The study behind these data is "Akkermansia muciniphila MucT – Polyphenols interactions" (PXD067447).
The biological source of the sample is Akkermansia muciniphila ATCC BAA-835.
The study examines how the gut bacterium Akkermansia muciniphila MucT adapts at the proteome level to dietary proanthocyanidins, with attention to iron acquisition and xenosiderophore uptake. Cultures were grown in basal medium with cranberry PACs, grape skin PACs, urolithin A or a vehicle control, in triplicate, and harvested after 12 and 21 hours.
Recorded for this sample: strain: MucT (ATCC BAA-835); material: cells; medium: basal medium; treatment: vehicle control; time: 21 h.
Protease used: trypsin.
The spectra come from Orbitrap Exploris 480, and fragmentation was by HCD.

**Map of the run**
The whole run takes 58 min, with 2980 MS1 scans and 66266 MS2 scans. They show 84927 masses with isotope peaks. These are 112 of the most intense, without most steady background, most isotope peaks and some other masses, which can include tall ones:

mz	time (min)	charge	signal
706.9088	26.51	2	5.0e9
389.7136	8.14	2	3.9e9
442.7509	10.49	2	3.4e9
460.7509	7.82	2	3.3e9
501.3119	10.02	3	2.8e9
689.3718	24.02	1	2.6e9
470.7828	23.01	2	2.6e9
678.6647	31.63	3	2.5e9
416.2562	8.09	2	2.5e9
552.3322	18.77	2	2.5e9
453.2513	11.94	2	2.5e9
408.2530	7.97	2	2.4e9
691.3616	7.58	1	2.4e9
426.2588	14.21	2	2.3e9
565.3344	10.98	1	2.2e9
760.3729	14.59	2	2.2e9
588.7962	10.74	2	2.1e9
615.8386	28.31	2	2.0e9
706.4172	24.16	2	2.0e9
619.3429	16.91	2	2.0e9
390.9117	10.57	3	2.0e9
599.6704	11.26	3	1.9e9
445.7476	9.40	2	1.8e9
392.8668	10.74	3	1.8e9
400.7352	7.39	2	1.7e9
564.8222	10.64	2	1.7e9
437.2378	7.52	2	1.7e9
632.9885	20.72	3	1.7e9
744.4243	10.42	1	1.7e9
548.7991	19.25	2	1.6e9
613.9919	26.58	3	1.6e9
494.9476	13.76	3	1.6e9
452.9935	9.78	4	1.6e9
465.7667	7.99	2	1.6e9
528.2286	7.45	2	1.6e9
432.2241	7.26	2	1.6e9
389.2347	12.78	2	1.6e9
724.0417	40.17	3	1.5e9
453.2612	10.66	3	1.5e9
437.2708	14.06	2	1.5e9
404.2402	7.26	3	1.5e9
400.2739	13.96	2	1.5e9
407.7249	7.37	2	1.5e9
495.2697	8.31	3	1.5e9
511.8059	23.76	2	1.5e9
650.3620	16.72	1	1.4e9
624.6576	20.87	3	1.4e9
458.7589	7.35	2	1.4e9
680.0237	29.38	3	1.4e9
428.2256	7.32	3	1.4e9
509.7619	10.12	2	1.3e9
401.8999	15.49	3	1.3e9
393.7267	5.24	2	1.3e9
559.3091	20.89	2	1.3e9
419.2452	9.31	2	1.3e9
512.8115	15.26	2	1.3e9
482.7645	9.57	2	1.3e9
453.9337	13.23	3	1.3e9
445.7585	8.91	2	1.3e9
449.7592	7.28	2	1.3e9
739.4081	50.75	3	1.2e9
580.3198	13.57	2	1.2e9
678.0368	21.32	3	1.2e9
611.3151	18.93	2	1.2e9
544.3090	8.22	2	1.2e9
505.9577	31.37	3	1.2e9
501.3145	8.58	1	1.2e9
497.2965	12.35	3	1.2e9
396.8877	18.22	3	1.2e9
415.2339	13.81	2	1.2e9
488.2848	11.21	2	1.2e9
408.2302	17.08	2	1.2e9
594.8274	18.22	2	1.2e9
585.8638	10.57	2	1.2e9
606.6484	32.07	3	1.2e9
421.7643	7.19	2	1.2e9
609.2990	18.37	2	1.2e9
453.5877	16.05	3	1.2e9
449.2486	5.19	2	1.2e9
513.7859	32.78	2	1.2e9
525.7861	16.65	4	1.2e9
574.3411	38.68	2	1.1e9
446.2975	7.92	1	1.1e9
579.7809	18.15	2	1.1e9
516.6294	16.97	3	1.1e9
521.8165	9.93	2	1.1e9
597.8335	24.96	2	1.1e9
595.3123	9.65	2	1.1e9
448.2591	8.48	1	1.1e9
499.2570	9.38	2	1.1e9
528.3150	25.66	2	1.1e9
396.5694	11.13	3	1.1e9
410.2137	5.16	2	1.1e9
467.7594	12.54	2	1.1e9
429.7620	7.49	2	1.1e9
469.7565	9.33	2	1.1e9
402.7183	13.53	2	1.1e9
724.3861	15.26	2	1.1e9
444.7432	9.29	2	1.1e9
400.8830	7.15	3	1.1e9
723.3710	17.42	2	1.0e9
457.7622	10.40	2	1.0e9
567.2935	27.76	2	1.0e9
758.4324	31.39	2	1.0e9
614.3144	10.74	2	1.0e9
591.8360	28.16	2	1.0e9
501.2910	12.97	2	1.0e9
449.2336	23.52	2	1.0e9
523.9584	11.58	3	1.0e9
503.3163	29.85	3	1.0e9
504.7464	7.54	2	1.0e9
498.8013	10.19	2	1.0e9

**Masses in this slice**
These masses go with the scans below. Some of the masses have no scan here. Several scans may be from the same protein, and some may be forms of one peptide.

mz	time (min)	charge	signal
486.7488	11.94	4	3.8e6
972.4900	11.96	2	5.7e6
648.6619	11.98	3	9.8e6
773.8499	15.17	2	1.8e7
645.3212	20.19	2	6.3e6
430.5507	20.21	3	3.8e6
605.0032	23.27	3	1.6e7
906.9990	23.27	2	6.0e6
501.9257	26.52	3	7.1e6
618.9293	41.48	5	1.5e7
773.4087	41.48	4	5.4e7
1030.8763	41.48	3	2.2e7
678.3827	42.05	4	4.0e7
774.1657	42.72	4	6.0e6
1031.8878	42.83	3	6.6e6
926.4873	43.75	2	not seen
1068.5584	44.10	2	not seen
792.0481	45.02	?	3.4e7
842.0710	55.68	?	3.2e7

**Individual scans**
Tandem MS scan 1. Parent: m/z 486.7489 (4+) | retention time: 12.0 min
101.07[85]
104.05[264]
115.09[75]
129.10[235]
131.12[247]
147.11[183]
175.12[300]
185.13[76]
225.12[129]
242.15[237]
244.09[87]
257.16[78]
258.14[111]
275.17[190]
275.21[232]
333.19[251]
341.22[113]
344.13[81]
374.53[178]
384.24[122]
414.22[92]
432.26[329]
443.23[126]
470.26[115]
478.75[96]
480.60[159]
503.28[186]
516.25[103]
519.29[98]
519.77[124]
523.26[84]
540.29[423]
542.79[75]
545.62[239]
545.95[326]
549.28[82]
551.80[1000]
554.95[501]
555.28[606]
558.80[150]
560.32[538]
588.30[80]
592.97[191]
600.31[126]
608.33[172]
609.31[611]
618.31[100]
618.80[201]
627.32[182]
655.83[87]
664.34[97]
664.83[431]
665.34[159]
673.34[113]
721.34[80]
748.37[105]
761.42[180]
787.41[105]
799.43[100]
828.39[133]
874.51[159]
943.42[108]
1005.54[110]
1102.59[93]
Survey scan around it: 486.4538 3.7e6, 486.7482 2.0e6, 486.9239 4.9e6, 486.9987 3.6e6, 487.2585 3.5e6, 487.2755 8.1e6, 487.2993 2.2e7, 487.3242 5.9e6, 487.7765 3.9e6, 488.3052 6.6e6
Fragment ions: {"175.12": "y_1", "333.19": "y_3", "432.26": "y_4", "560.32": "y_6", "748.37": "y_8", "414.22": "b_8(2+)", "519.77": "b_10(2+)", "627.32": "b_13(2+)", "673.34": "y_7-18", "618.31": "b_13-18(2+)", "618.80": "b_13-17(2+)", "242.15": "internal AVA", "244.09": "internal GDA", "258.14": "internal VAS", "104.05": "imm(M)"}
Putative peptide: RLKEGDAGPNTGGMGAVASR
How sure: highly likely
Runners-up: -

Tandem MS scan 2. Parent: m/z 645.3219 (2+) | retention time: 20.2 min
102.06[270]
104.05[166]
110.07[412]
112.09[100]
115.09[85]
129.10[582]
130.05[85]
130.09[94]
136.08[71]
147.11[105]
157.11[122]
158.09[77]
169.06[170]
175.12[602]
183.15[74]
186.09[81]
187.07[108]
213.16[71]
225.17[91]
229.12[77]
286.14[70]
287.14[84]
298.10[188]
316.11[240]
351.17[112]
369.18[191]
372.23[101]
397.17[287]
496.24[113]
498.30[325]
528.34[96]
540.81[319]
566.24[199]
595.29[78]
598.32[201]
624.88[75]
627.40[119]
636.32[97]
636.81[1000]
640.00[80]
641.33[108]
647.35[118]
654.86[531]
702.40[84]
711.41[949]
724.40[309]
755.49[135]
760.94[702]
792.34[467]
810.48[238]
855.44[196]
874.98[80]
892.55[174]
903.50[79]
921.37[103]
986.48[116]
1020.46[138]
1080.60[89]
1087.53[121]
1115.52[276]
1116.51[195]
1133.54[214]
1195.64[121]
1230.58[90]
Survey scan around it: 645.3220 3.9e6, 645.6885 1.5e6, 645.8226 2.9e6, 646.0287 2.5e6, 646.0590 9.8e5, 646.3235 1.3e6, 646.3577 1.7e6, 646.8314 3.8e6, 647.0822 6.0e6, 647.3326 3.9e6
Fragment ions: {"175.12": "y_1", "566.24": "y_4", "792.34": "y_6", "921.37": "y_7", "1020.46": "y_8", "1133.54": "y_9", "498.30": "b_4", "724.40": "b_6", "855.44": "b_7", "986.48": "b_8", "1115.52": "b_9", "157.11": "y_1-18", "158.09": "y_1-17", "287.14": "y_2-17", "1116.51": "y_9-17", "1087.53": "a_9", "636.32": "precursor-18(2+)", "636.81": "precursor-17(2+)", "102.06": "imm(E)", "104.05": "imm(M)", "112.09": "imm(R-17)"}
Putative peptide: RLVEPEMMER
How sure: almost certain
Runners-up: -

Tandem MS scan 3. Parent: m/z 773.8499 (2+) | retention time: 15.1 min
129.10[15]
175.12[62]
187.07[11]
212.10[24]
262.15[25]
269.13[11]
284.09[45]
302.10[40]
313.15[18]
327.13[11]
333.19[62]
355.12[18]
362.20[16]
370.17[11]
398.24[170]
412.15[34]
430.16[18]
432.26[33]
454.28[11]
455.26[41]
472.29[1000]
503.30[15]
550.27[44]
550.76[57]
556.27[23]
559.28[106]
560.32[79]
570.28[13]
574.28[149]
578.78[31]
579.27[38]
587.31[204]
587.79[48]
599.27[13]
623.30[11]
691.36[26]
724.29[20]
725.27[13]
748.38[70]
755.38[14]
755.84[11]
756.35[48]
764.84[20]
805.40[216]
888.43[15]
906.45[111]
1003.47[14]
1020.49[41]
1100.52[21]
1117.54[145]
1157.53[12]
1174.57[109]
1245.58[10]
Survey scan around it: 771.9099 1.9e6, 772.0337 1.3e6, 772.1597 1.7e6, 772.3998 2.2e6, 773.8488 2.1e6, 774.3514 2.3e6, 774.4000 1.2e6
Against scan 1, this peptide measures about 397.28 Da lighter. Shared peaks include that scan's y_1, y_3, y_4, y_6 and y_8.
Fragment ions: {"175.12": "y_1", "262.15": "y_2", "333.19": "y_3", "432.26": "y_4", "503.30": "y_5", "560.32": "y_6", "691.36": "y_7", "748.38": "y_8", "805.40": "y_9", "906.45": "y_10", "1020.49": "y_11", "1117.54": "y_12", "559.28": "y_12(2+)", "1174.57": "y_13", "587.79": "y_13(2+)", "623.30": "y_14(2+)", "187.07": "b_2", "302.10": "b_3", "430.16": "b_5", "888.43": "y_10-18", "1003.47": "y_11-17", "1100.52": "y_12-17", "550.27": "y_12-18(2+)", "550.76": "y_12-17(2+)", "1157.53": "y_13-17", "578.78": "y_13-18(2+)", "579.27": "y_13-17(2+)", "284.09": "b_3-18", "355.12": "b_4-18", "412.15": "b_5-18", "724.29": "b_8-18", "725.27": "b_8-17", "764.84": "precursor-18(2+)", "212.10": "internal PN", "269.13": "internal GPN", "313.15": "internal PNT", "370.17": "internal GPNT"}
Putative peptide: EGDAGPNTGGMGAVASR
How sure: almost certain
Runners-up: -

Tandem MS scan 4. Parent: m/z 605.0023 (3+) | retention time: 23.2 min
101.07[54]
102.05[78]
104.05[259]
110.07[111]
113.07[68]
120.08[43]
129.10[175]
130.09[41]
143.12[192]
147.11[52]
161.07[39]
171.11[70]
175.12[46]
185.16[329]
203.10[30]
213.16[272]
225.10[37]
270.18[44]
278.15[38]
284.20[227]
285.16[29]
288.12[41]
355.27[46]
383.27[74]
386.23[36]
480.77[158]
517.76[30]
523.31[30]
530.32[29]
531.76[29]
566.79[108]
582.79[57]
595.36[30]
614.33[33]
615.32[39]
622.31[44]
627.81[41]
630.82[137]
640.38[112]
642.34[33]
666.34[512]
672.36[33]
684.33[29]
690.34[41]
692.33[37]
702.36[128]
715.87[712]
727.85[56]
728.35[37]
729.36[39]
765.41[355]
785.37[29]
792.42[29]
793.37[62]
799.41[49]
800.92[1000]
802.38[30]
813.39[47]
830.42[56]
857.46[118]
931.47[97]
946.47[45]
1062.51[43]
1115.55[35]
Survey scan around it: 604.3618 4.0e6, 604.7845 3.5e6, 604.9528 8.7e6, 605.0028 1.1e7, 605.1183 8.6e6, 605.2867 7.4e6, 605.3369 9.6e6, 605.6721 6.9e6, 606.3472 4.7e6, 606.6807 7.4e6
Fragment ions: {"175.12": "y_1", "530.32": "y_4", "480.77": "y_8(2+)", "566.79": "y_10(2+)", "630.82": "y_11(2+)", "666.34": "y_12(2+)", "715.87": "y_13(2+)", "765.41": "y_14(2+)", "800.92": "y_15(2+)", "857.46": "y_16(2+)", "213.16": "b_2", "284.20": "b_3", "383.27": "b_4", "729.36": "y_6-17", "1115.55": "y_10-17", "622.31": "y_11-17(2+)", "792.42": "y_15-17(2+)", "185.16": "a_2", "355.27": "a_4", "143.12": "internal AV-28", "171.11": "internal AV", "270.18": "internal AVV", "288.12": "internal SEA", "101.07": "imm(Q)", "102.05": "imm(E)"}
Putative peptide: VLAVVAQGDTLSEARQR
How sure: almost certain
Runners-up: -

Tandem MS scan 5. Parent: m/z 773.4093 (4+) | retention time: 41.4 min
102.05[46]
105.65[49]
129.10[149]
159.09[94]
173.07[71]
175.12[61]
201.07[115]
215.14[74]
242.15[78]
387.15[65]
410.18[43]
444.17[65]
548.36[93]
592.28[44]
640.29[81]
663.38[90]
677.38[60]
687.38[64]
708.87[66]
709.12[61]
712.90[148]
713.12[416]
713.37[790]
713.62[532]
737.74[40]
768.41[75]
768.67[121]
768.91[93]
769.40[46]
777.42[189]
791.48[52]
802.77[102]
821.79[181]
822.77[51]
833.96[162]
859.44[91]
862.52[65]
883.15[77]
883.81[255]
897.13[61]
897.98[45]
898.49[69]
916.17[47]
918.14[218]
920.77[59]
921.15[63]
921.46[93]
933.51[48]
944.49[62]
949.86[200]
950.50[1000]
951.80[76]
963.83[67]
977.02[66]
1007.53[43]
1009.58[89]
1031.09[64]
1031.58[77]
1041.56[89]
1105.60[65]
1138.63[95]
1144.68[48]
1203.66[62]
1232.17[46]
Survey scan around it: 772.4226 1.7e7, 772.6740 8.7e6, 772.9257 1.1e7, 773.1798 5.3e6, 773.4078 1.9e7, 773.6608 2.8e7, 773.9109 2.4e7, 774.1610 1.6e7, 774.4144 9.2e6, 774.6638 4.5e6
Fragment ions: {"175.12": "y_1", "548.36": "y_4", "663.38": "y_5", "791.48": "y_6", "862.52": "y_7", "1009.58": "y_8", "1138.63": "y_9", "677.38": "y_11(2+)", "712.90": "y_12(2+)", "777.42": "y_13(2+)", "833.96": "y_14(2+)", "933.51": "y_16(2+)", "977.02": "y_17(2+)", "1041.56": "y_18(2+)", "1105.60": "y_19(2+)", "1203.66": "y_21(2+)", "802.77": "y_21(3+)", "1232.17": "y_22(2+)", "821.79": "y_22(3+)", "883.81": "y_23(3+)", "918.14": "y_24(3+)", "950.50": "y_25(3+)", "713.12": "y_25(4+)", "242.15": "b_3", "769.40": "b_15(2+)", "768.41": "y_13-18(2+)", "768.91": "precursor-18(4+)", "173.07": "internal PC-28", "201.07": "internal PC", "387.15": "internal PCW", "444.17": "internal PCWG", "640.29": "internal PCWGPV", "102.05": "imm(E)", "159.09": "imm(W)", "713.37": "y_25(4+) M+1", "713.62": "y_25(4+) M+2"}
Putative peptide: AGIPCWGPVKESAQLEASKEFAKDFLLR
How sure: almost certain
Runners-up: -

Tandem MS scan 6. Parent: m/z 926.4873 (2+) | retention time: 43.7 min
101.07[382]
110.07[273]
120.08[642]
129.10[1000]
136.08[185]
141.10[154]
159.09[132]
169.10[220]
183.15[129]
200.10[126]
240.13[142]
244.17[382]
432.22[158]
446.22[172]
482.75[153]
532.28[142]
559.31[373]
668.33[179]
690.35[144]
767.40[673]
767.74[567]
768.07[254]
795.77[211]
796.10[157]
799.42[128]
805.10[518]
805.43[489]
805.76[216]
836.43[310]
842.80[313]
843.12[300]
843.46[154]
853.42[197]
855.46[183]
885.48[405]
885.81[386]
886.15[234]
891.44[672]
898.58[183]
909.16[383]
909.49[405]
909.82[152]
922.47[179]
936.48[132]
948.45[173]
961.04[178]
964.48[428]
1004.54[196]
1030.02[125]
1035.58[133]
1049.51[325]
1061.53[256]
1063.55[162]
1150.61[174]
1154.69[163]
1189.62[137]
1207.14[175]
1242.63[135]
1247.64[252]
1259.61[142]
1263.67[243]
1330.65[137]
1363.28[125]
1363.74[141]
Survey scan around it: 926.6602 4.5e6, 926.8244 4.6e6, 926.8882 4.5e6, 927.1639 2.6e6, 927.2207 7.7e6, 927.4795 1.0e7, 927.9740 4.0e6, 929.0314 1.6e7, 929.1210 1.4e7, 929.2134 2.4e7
Fragment ions: none made
Putative peptide: no reliable match

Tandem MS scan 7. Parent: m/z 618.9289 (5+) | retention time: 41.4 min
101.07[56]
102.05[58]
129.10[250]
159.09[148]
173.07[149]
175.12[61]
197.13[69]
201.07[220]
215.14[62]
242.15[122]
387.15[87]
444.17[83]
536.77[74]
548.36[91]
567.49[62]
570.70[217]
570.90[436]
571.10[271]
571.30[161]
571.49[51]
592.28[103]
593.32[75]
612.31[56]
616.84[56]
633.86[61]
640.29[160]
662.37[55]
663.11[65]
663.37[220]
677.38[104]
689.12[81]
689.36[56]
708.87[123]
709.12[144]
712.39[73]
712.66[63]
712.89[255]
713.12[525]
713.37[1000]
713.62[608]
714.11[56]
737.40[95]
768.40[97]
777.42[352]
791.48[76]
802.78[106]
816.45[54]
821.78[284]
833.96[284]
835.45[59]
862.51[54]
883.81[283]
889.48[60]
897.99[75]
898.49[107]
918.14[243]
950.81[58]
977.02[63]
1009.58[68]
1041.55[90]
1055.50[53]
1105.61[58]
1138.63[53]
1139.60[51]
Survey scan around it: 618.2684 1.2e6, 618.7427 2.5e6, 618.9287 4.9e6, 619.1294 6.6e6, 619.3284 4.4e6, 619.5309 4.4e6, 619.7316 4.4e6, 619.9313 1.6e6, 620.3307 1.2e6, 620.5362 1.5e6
Same neutral mass as scan 5, in a different charge state and at about the same time. Recurring here: scan 5's y_14(2+), y_17(2+), y_18(2+), y_19(2+), y_21(3+), y_22(3+), y_23(3+) and y_24(3+).
Fragment ions: {"175.12": "y_1", "548.36": "y_4", "791.48": "y_6", "862.51": "y_7", "1009.58": "y_8", "1138.63": "y_9", "633.86": "y_10(2+)", "677.38": "y_11(2+)", "712.89": "y_12(2+)", "777.42": "y_13(2+)", "833.96": "y_14(2+)", "897.99": "y_15(2+)", "977.02": "y_17(2+)", "1041.55": "y_18(2+)", "1105.61": "y_19(2+)", "737.40": "y_19(3+)", "802.78": "y_21(3+)", "821.78": "y_22(3+)", "883.81": "y_23(3+)", "918.14": "y_24(3+)", "242.15": "b_3", "889.48": "y_15-17(2+)", "101.07": "a_2", "387.15": "internal PCW", "444.17": "internal PCWG", "640.29": "internal PCWGPV", "102.05": "imm(E)", "159.09": "imm(W)", "898.49": "y_15(2+) M+1"}
Putative peptide: AGIPCWGPVKESAQLEASKEFAKDFLLR
How sure: almost certain
Runners-up: -

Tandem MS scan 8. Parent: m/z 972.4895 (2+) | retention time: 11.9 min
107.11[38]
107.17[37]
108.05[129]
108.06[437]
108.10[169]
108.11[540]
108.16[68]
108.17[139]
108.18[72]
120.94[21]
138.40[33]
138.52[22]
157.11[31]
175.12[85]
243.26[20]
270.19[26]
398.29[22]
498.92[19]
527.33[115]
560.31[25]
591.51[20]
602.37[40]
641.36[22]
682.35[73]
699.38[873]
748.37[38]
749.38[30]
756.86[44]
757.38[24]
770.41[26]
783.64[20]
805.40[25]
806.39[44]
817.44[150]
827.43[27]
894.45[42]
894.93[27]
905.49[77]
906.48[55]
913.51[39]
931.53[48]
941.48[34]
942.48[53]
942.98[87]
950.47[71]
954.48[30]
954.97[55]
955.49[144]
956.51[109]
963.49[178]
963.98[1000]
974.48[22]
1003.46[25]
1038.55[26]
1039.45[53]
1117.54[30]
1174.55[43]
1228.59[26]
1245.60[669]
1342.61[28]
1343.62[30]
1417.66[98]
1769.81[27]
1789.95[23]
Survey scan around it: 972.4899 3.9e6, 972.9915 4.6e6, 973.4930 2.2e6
Same neutral mass as scan 1, at another charge and at about the same time. Shared peaks include scan 1's y_1, y_6 and y_8.
Fragment ions: {"175.12": "y_1", "560.31": "y_6", "748.37": "y_8", "805.40": "y_9", "1117.54": "y_12", "1174.55": "y_13", "1245.60": "y_14", "1417.66": "y_16", "894.45": "y_19(2+)", "270.19": "b_2", "398.29": "b_3", "527.33": "b_4", "699.38": "b_6", "770.41": "b_7", "827.43": "b_8", "1038.55": "b_10", "756.86": "b_16(2+)", "806.39": "b_17(2+)", "157.11": "y_1-18", "1003.46": "y_11-17", "1228.59": "y_14-17", "1342.61": "y_15-18", "1343.62": "y_15-17", "682.35": "b_6-17", "906.48": "b_9-18", "963.49": "precursor-18(2+)", "963.98": "precursor-17(2+)"}
Putative peptide: RLKEGDAGPNTGGMGAVASR
How sure: almost certain
Runners-up: -

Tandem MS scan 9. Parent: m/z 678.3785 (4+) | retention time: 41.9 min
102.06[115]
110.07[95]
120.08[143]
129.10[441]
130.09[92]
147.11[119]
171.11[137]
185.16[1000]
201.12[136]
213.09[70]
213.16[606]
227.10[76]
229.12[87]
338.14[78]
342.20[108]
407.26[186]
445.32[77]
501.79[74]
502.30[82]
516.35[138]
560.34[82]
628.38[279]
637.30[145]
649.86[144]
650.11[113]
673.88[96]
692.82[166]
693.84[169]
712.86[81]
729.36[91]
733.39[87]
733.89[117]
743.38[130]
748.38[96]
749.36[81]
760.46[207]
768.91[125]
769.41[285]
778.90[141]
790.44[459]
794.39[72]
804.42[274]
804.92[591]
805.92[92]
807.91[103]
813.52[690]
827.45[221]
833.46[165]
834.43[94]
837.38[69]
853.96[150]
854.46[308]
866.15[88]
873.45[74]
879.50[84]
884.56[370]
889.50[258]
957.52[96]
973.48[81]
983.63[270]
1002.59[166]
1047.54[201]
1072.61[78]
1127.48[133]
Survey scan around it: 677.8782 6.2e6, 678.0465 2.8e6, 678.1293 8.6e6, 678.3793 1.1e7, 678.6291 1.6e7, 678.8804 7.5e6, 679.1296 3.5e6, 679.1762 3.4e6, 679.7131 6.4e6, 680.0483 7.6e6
Fragment ions: {"147.11": "y_1", "445.32": "y_4", "516.35": "y_5", "813.52": "y_8", "407.26": "y_8(2+)", "884.56": "y_9", "983.63": "y_10", "790.44": "y_21(3+)", "833.46": "y_22(3+)", "650.11": "y_23(4+)", "213.16": "b_2", "342.20": "b_3", "743.38": "b_12(2+)", "129.10": "y_1-18", "130.09": "y_1-17", "185.16": "a_2", "673.88": "precursor-18(4+)", "102.06": "imm(E)"}
Putative peptide: LVEPEMMERIEKEIVAPTVAGLKK
How sure: highly likely
Runners-up: -
Another precursor seems to contribute: LGADTTKKHAEEALAAVLESIKEGVK/4 at m/z 677.88, with b_2 171.11, y_5 560.34, y_7 760.46, y_8 889.50, y_9 1002.59

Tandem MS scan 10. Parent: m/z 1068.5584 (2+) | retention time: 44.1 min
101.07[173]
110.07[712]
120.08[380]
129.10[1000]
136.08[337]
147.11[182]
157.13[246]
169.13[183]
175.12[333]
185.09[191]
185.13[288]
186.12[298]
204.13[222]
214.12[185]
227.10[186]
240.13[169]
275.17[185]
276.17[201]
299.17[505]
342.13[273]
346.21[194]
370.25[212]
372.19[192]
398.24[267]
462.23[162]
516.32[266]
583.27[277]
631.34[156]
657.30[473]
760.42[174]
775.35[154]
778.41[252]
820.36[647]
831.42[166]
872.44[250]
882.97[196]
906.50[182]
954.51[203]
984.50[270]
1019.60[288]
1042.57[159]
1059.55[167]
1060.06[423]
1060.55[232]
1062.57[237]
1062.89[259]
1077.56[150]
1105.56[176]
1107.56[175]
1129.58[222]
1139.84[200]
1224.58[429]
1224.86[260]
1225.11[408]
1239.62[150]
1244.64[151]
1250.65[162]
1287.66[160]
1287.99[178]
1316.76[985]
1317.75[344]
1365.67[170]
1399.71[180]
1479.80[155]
Fragment ions: {"147.11": "y_1", "204.13": "y_2", "275.17": "y_3", "346.21": "y_4", "516.32": "y_6", "631.34": "y_7", "778.41": "y_8", "906.50": "y_9", "1019.60": "y_10", "1316.76": "y_13", "1479.80": "y_14", "882.97": "y_17(2+)", "372.19": "b_3", "657.30": "b_6", "820.36": "b_7", "129.10": "y_1-18", "186.12": "y_2-18", "1059.55": "precursor-18(2+)", "1060.06": "precursor-17(2+)", "101.07": "imm(Q)", "120.08": "imm(F)", "136.08": "imm(Y)"}
Putative peptide: [Gln->pyro-Glu]-QFIGNNYPTVLKFDGLAAGK
How sure: almost certain
Runners-up: -

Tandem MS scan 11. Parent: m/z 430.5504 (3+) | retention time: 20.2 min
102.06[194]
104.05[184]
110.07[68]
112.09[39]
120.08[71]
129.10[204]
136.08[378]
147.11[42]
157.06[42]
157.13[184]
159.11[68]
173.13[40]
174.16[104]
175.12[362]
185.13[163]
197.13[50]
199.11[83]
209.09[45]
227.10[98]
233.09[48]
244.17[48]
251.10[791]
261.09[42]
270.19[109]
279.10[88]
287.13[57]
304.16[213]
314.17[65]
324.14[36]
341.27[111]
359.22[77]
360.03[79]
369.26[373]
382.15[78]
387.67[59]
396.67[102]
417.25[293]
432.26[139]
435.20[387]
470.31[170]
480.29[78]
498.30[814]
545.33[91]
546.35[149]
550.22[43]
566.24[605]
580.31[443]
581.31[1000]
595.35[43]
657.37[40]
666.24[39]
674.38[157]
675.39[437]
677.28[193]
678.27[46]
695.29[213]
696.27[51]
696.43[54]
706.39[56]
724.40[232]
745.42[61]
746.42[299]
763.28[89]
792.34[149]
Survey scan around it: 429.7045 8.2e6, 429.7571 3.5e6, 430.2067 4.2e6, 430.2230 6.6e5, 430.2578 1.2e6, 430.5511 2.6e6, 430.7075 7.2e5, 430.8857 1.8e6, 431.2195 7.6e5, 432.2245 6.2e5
Same neutral mass as scan 2, at another charge and at about the same time. Shared peaks include that scan's b_4, b_6, y_1, y_4 and y_6.
Fragment ions: {"175.12": "y_1", "304.16": "y_2", "435.20": "y_3", "566.24": "y_4", "695.29": "y_5", "792.34": "y_6", "396.67": "y_6(2+)", "270.19": "b_2", "369.26": "b_3", "498.30": "b_4", "595.35": "b_5", "724.40": "b_6", "287.13": "y_2-17", "677.28": "y_5-18", "387.67": "y_6-18(2+)", "480.29": "b_4-18", "706.39": "b_6-18", "341.27": "a_3", "470.31": "a_4", "102.06": "imm(E)", "104.05": "imm(M)", "112.09": "imm(R-17)"}
Putative peptide: RLVEPEMMER
How sure: almost certain
Runners-up: -

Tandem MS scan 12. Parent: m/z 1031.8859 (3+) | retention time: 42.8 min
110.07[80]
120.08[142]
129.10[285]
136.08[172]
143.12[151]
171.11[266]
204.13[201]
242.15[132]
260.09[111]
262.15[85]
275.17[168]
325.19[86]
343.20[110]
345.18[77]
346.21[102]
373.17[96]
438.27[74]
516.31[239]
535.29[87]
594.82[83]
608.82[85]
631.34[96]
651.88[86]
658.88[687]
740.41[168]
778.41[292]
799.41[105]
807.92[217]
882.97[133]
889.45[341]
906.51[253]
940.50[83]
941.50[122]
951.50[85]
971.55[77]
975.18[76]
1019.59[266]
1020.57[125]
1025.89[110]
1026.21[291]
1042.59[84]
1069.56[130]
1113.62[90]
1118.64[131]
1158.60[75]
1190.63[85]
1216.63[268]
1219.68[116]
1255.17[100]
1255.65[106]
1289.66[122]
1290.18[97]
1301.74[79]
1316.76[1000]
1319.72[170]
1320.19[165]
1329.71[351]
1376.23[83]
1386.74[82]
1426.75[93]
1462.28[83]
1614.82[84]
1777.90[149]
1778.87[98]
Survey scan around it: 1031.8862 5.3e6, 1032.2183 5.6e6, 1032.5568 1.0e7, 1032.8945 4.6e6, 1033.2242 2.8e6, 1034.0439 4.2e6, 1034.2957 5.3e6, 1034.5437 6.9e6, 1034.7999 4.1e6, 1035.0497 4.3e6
Relative to scan 10, this peptide measures about 957.53 Da heavier. Shared peaks include that scan's y_4, y_6, y_7, y_8, y_9, y_10, y_13 and y_17(2+). Moved by the same mass: that scan's b_3 to 1329.71 (b_12 here), b_6 to 1614.82 (b_15 here), b_7 to 1777.90 (b_16 here).
Fragment ions: {"204.13": "y_2", "275.17": "y_3", "346.21": "y_4", "516.31": "y_6", "631.34": "y_7", "778.41": "y_8", "906.51": "y_9", "1019.59": "y_10", "1316.76": "y_13", "658.88": "y_13(2+)", "740.41": "y_14(2+)", "882.97": "y_17(2+)", "1190.63": "y_22(2+)", "1255.17": "y_23(2+)", "1376.23": "y_25(2+)", "1426.75": "y_26(2+)", "951.50": "y_26(3+)", "1462.28": "y_27(2+)", "975.18": "y_27(3+)", "171.11": "b_2", "242.15": "b_3", "343.20": "b_4", "941.50": "b_9", "1069.56": "b_10", "535.29": "b_10(2+)", "1216.63": "b_11", "608.82": "b_11(2+)", "1329.71": "b_12", "1386.74": "b_13", "1614.82": "b_15", "807.92": "b_15(2+)", "1777.90": "b_16", "889.45": "b_16(2+)", "1289.66": "b_23(2+)", "129.10": "y_1-18", "325.19": "b_4-18", "438.27": "b_5-18", "799.41": "b_15-17(2+)", "143.12": "a_2", "1025.89": "precursor-18(3+)", "1026.21": "precursor-17(3+)", "120.08": "imm(F)", "136.08": "imm(Y)"}
Putative peptide: VAATLEEARQFIGNNYPTVLKFDGLAAGK
How sure: almost certain
Runners-up: -

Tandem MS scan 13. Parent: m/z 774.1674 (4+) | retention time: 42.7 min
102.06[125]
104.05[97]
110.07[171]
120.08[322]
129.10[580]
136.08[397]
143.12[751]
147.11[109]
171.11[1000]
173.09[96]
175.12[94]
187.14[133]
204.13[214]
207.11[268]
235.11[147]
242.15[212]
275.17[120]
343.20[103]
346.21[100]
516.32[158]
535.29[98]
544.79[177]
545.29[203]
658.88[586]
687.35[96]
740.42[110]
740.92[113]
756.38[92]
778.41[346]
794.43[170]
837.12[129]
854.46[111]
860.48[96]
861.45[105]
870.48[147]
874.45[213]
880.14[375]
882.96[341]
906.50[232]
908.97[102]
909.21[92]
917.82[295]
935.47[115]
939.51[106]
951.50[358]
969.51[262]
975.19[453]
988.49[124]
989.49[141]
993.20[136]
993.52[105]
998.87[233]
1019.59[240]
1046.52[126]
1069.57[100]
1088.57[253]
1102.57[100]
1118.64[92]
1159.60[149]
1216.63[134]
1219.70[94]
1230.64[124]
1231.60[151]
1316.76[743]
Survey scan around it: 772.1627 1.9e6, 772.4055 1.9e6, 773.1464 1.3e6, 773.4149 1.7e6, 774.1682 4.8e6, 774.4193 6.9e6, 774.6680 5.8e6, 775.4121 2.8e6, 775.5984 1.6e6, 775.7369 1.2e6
The same neutral mass as scan 12, in a different charge state and at about the same time. The peaks in common include that scan's y_9, y_10, y_13, y_13(2+), y_14(2+), y_17(2+), y_26(3+) and y_27(3+).
Fragment ions: {"147.11": "y_1", "204.13": "y_2", "275.17": "y_3", "346.21": "y_4", "516.32": "y_6", "778.41": "y_8", "906.50": "y_9", "1019.59": "y_10", "1118.64": "y_11", "1219.70": "y_12", "1316.76": "y_13", "658.88": "y_13(2+)", "740.42": "y_14(2+)", "854.46": "y_16(2+)", "882.96": "y_17(2+)", "939.51": "y_18(2+)", "837.12": "y_23(3+)", "880.14": "y_24(3+)", "917.82": "y_25(3+)", "951.50": "y_26(3+)", "975.19": "y_27(3+)", "998.87": "y_28(3+)", "171.11": "b_2", "242.15": "b_3", "343.20": "b_4", "1069.57": "b_10", "535.29": "b_10(2+)", "1216.63": "b_11", "988.49": "b_18(2+)", "129.10": "y_1-18", "874.45": "y_17-17(2+)", "143.12": "a_2", "173.09": "internal AT", "102.06": "imm(E)", "120.08": "imm(F)", "136.08": "imm(Y)"}
Putative peptide: VAATLEEARQFIGNNYPTVLKFDGLAAGK
How sure: almost certain
Runners-up: -

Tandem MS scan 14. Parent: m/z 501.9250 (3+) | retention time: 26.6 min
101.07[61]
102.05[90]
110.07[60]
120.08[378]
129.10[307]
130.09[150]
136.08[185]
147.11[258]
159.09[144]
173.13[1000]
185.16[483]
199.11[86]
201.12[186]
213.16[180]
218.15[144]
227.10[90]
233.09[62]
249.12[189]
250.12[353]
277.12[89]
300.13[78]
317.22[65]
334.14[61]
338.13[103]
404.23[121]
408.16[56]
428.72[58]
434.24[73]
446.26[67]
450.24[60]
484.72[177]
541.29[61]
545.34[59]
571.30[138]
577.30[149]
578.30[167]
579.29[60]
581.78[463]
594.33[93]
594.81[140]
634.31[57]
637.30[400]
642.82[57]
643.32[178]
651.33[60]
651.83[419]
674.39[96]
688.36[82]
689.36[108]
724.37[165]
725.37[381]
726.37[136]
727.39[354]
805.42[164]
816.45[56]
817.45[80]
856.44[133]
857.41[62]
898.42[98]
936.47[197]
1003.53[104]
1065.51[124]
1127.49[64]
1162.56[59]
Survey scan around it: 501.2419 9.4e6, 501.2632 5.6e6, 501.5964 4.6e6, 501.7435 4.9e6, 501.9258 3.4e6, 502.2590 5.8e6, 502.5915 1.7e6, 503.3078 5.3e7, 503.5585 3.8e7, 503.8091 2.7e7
Fragment ions: {"147.11": "y_1", "545.34": "y_4", "674.39": "y_5", "805.42": "y_6", "936.47": "y_7", "1065.51": "y_8", "1162.56": "y_9", "581.78": "y_9(2+)", "213.16": "b_2", "129.10": "y_1-18", "130.09": "y_1-17", "637.30": "y_10-18(2+)", "185.16": "a_2", "102.05": "imm(E)"}
Putative peptide: LVEPEMMERIEK
How sure: almost certain
Runners-up: -
Another precursor seems to contribute: SLNGQWKFHWAK/3 at m/z 501.26, with b_2 201.12, y_2 218.15, y_3 404.23, y_4 541.29, y_5 688.36, y_6 816.45

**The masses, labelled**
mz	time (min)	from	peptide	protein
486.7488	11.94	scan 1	RLKEGDAGPNTGGMGAVASR	purD
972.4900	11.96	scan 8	RLKEGDAGPNTGGMGAVASR	purD
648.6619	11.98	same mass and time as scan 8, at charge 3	RLKEGDAGPNTGGMGAVASR	purD
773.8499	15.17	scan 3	EGDAGPNTGGMGAVASR	purD
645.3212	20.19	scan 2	RLVEPEMMER	purD
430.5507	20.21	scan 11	RLVEPEMMER	purD
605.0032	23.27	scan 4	VLAVVAQGDTLSEARQR	purD
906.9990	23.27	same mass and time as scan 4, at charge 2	VLAVVAQGDTLSEARQR	purD
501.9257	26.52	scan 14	LVEPEMMERIEK	purD
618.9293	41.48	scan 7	AGIPCWGPVKESAQLEASKEFAKDFLLR	purD
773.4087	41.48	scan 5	AGIPCWGPVKESAQLEASKEFAKDFLLR	purD
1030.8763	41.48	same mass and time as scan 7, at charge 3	AGIPCWGPVKESAQLEASKEFAKDFLLR	purD
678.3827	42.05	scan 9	LVEPEMMERIEKEIVAPTVAGLKK	purD
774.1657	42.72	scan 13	VAATLEEARQFIGNNYPTVLKFDGLAAGK	purD
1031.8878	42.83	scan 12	VAATLEEARQFIGNNYPTVLKFDGLAAGK	purD
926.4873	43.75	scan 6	unknown	-
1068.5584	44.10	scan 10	[Gln->pyro-Glu]-QFIGNNYPTVLKFDGLAAGK	purD
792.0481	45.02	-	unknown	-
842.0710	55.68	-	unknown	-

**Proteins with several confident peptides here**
- Scans 1, 2, 3, 4, 5, 7, 8, 9, 10, 11, 12, 13 and 14: 9 peptides of Phosphoribosylamine--glycine ligase (purD, B2UN65). These scans cover residues 85-112, 122-150, 212-256 and 377-393 of its 418 residues.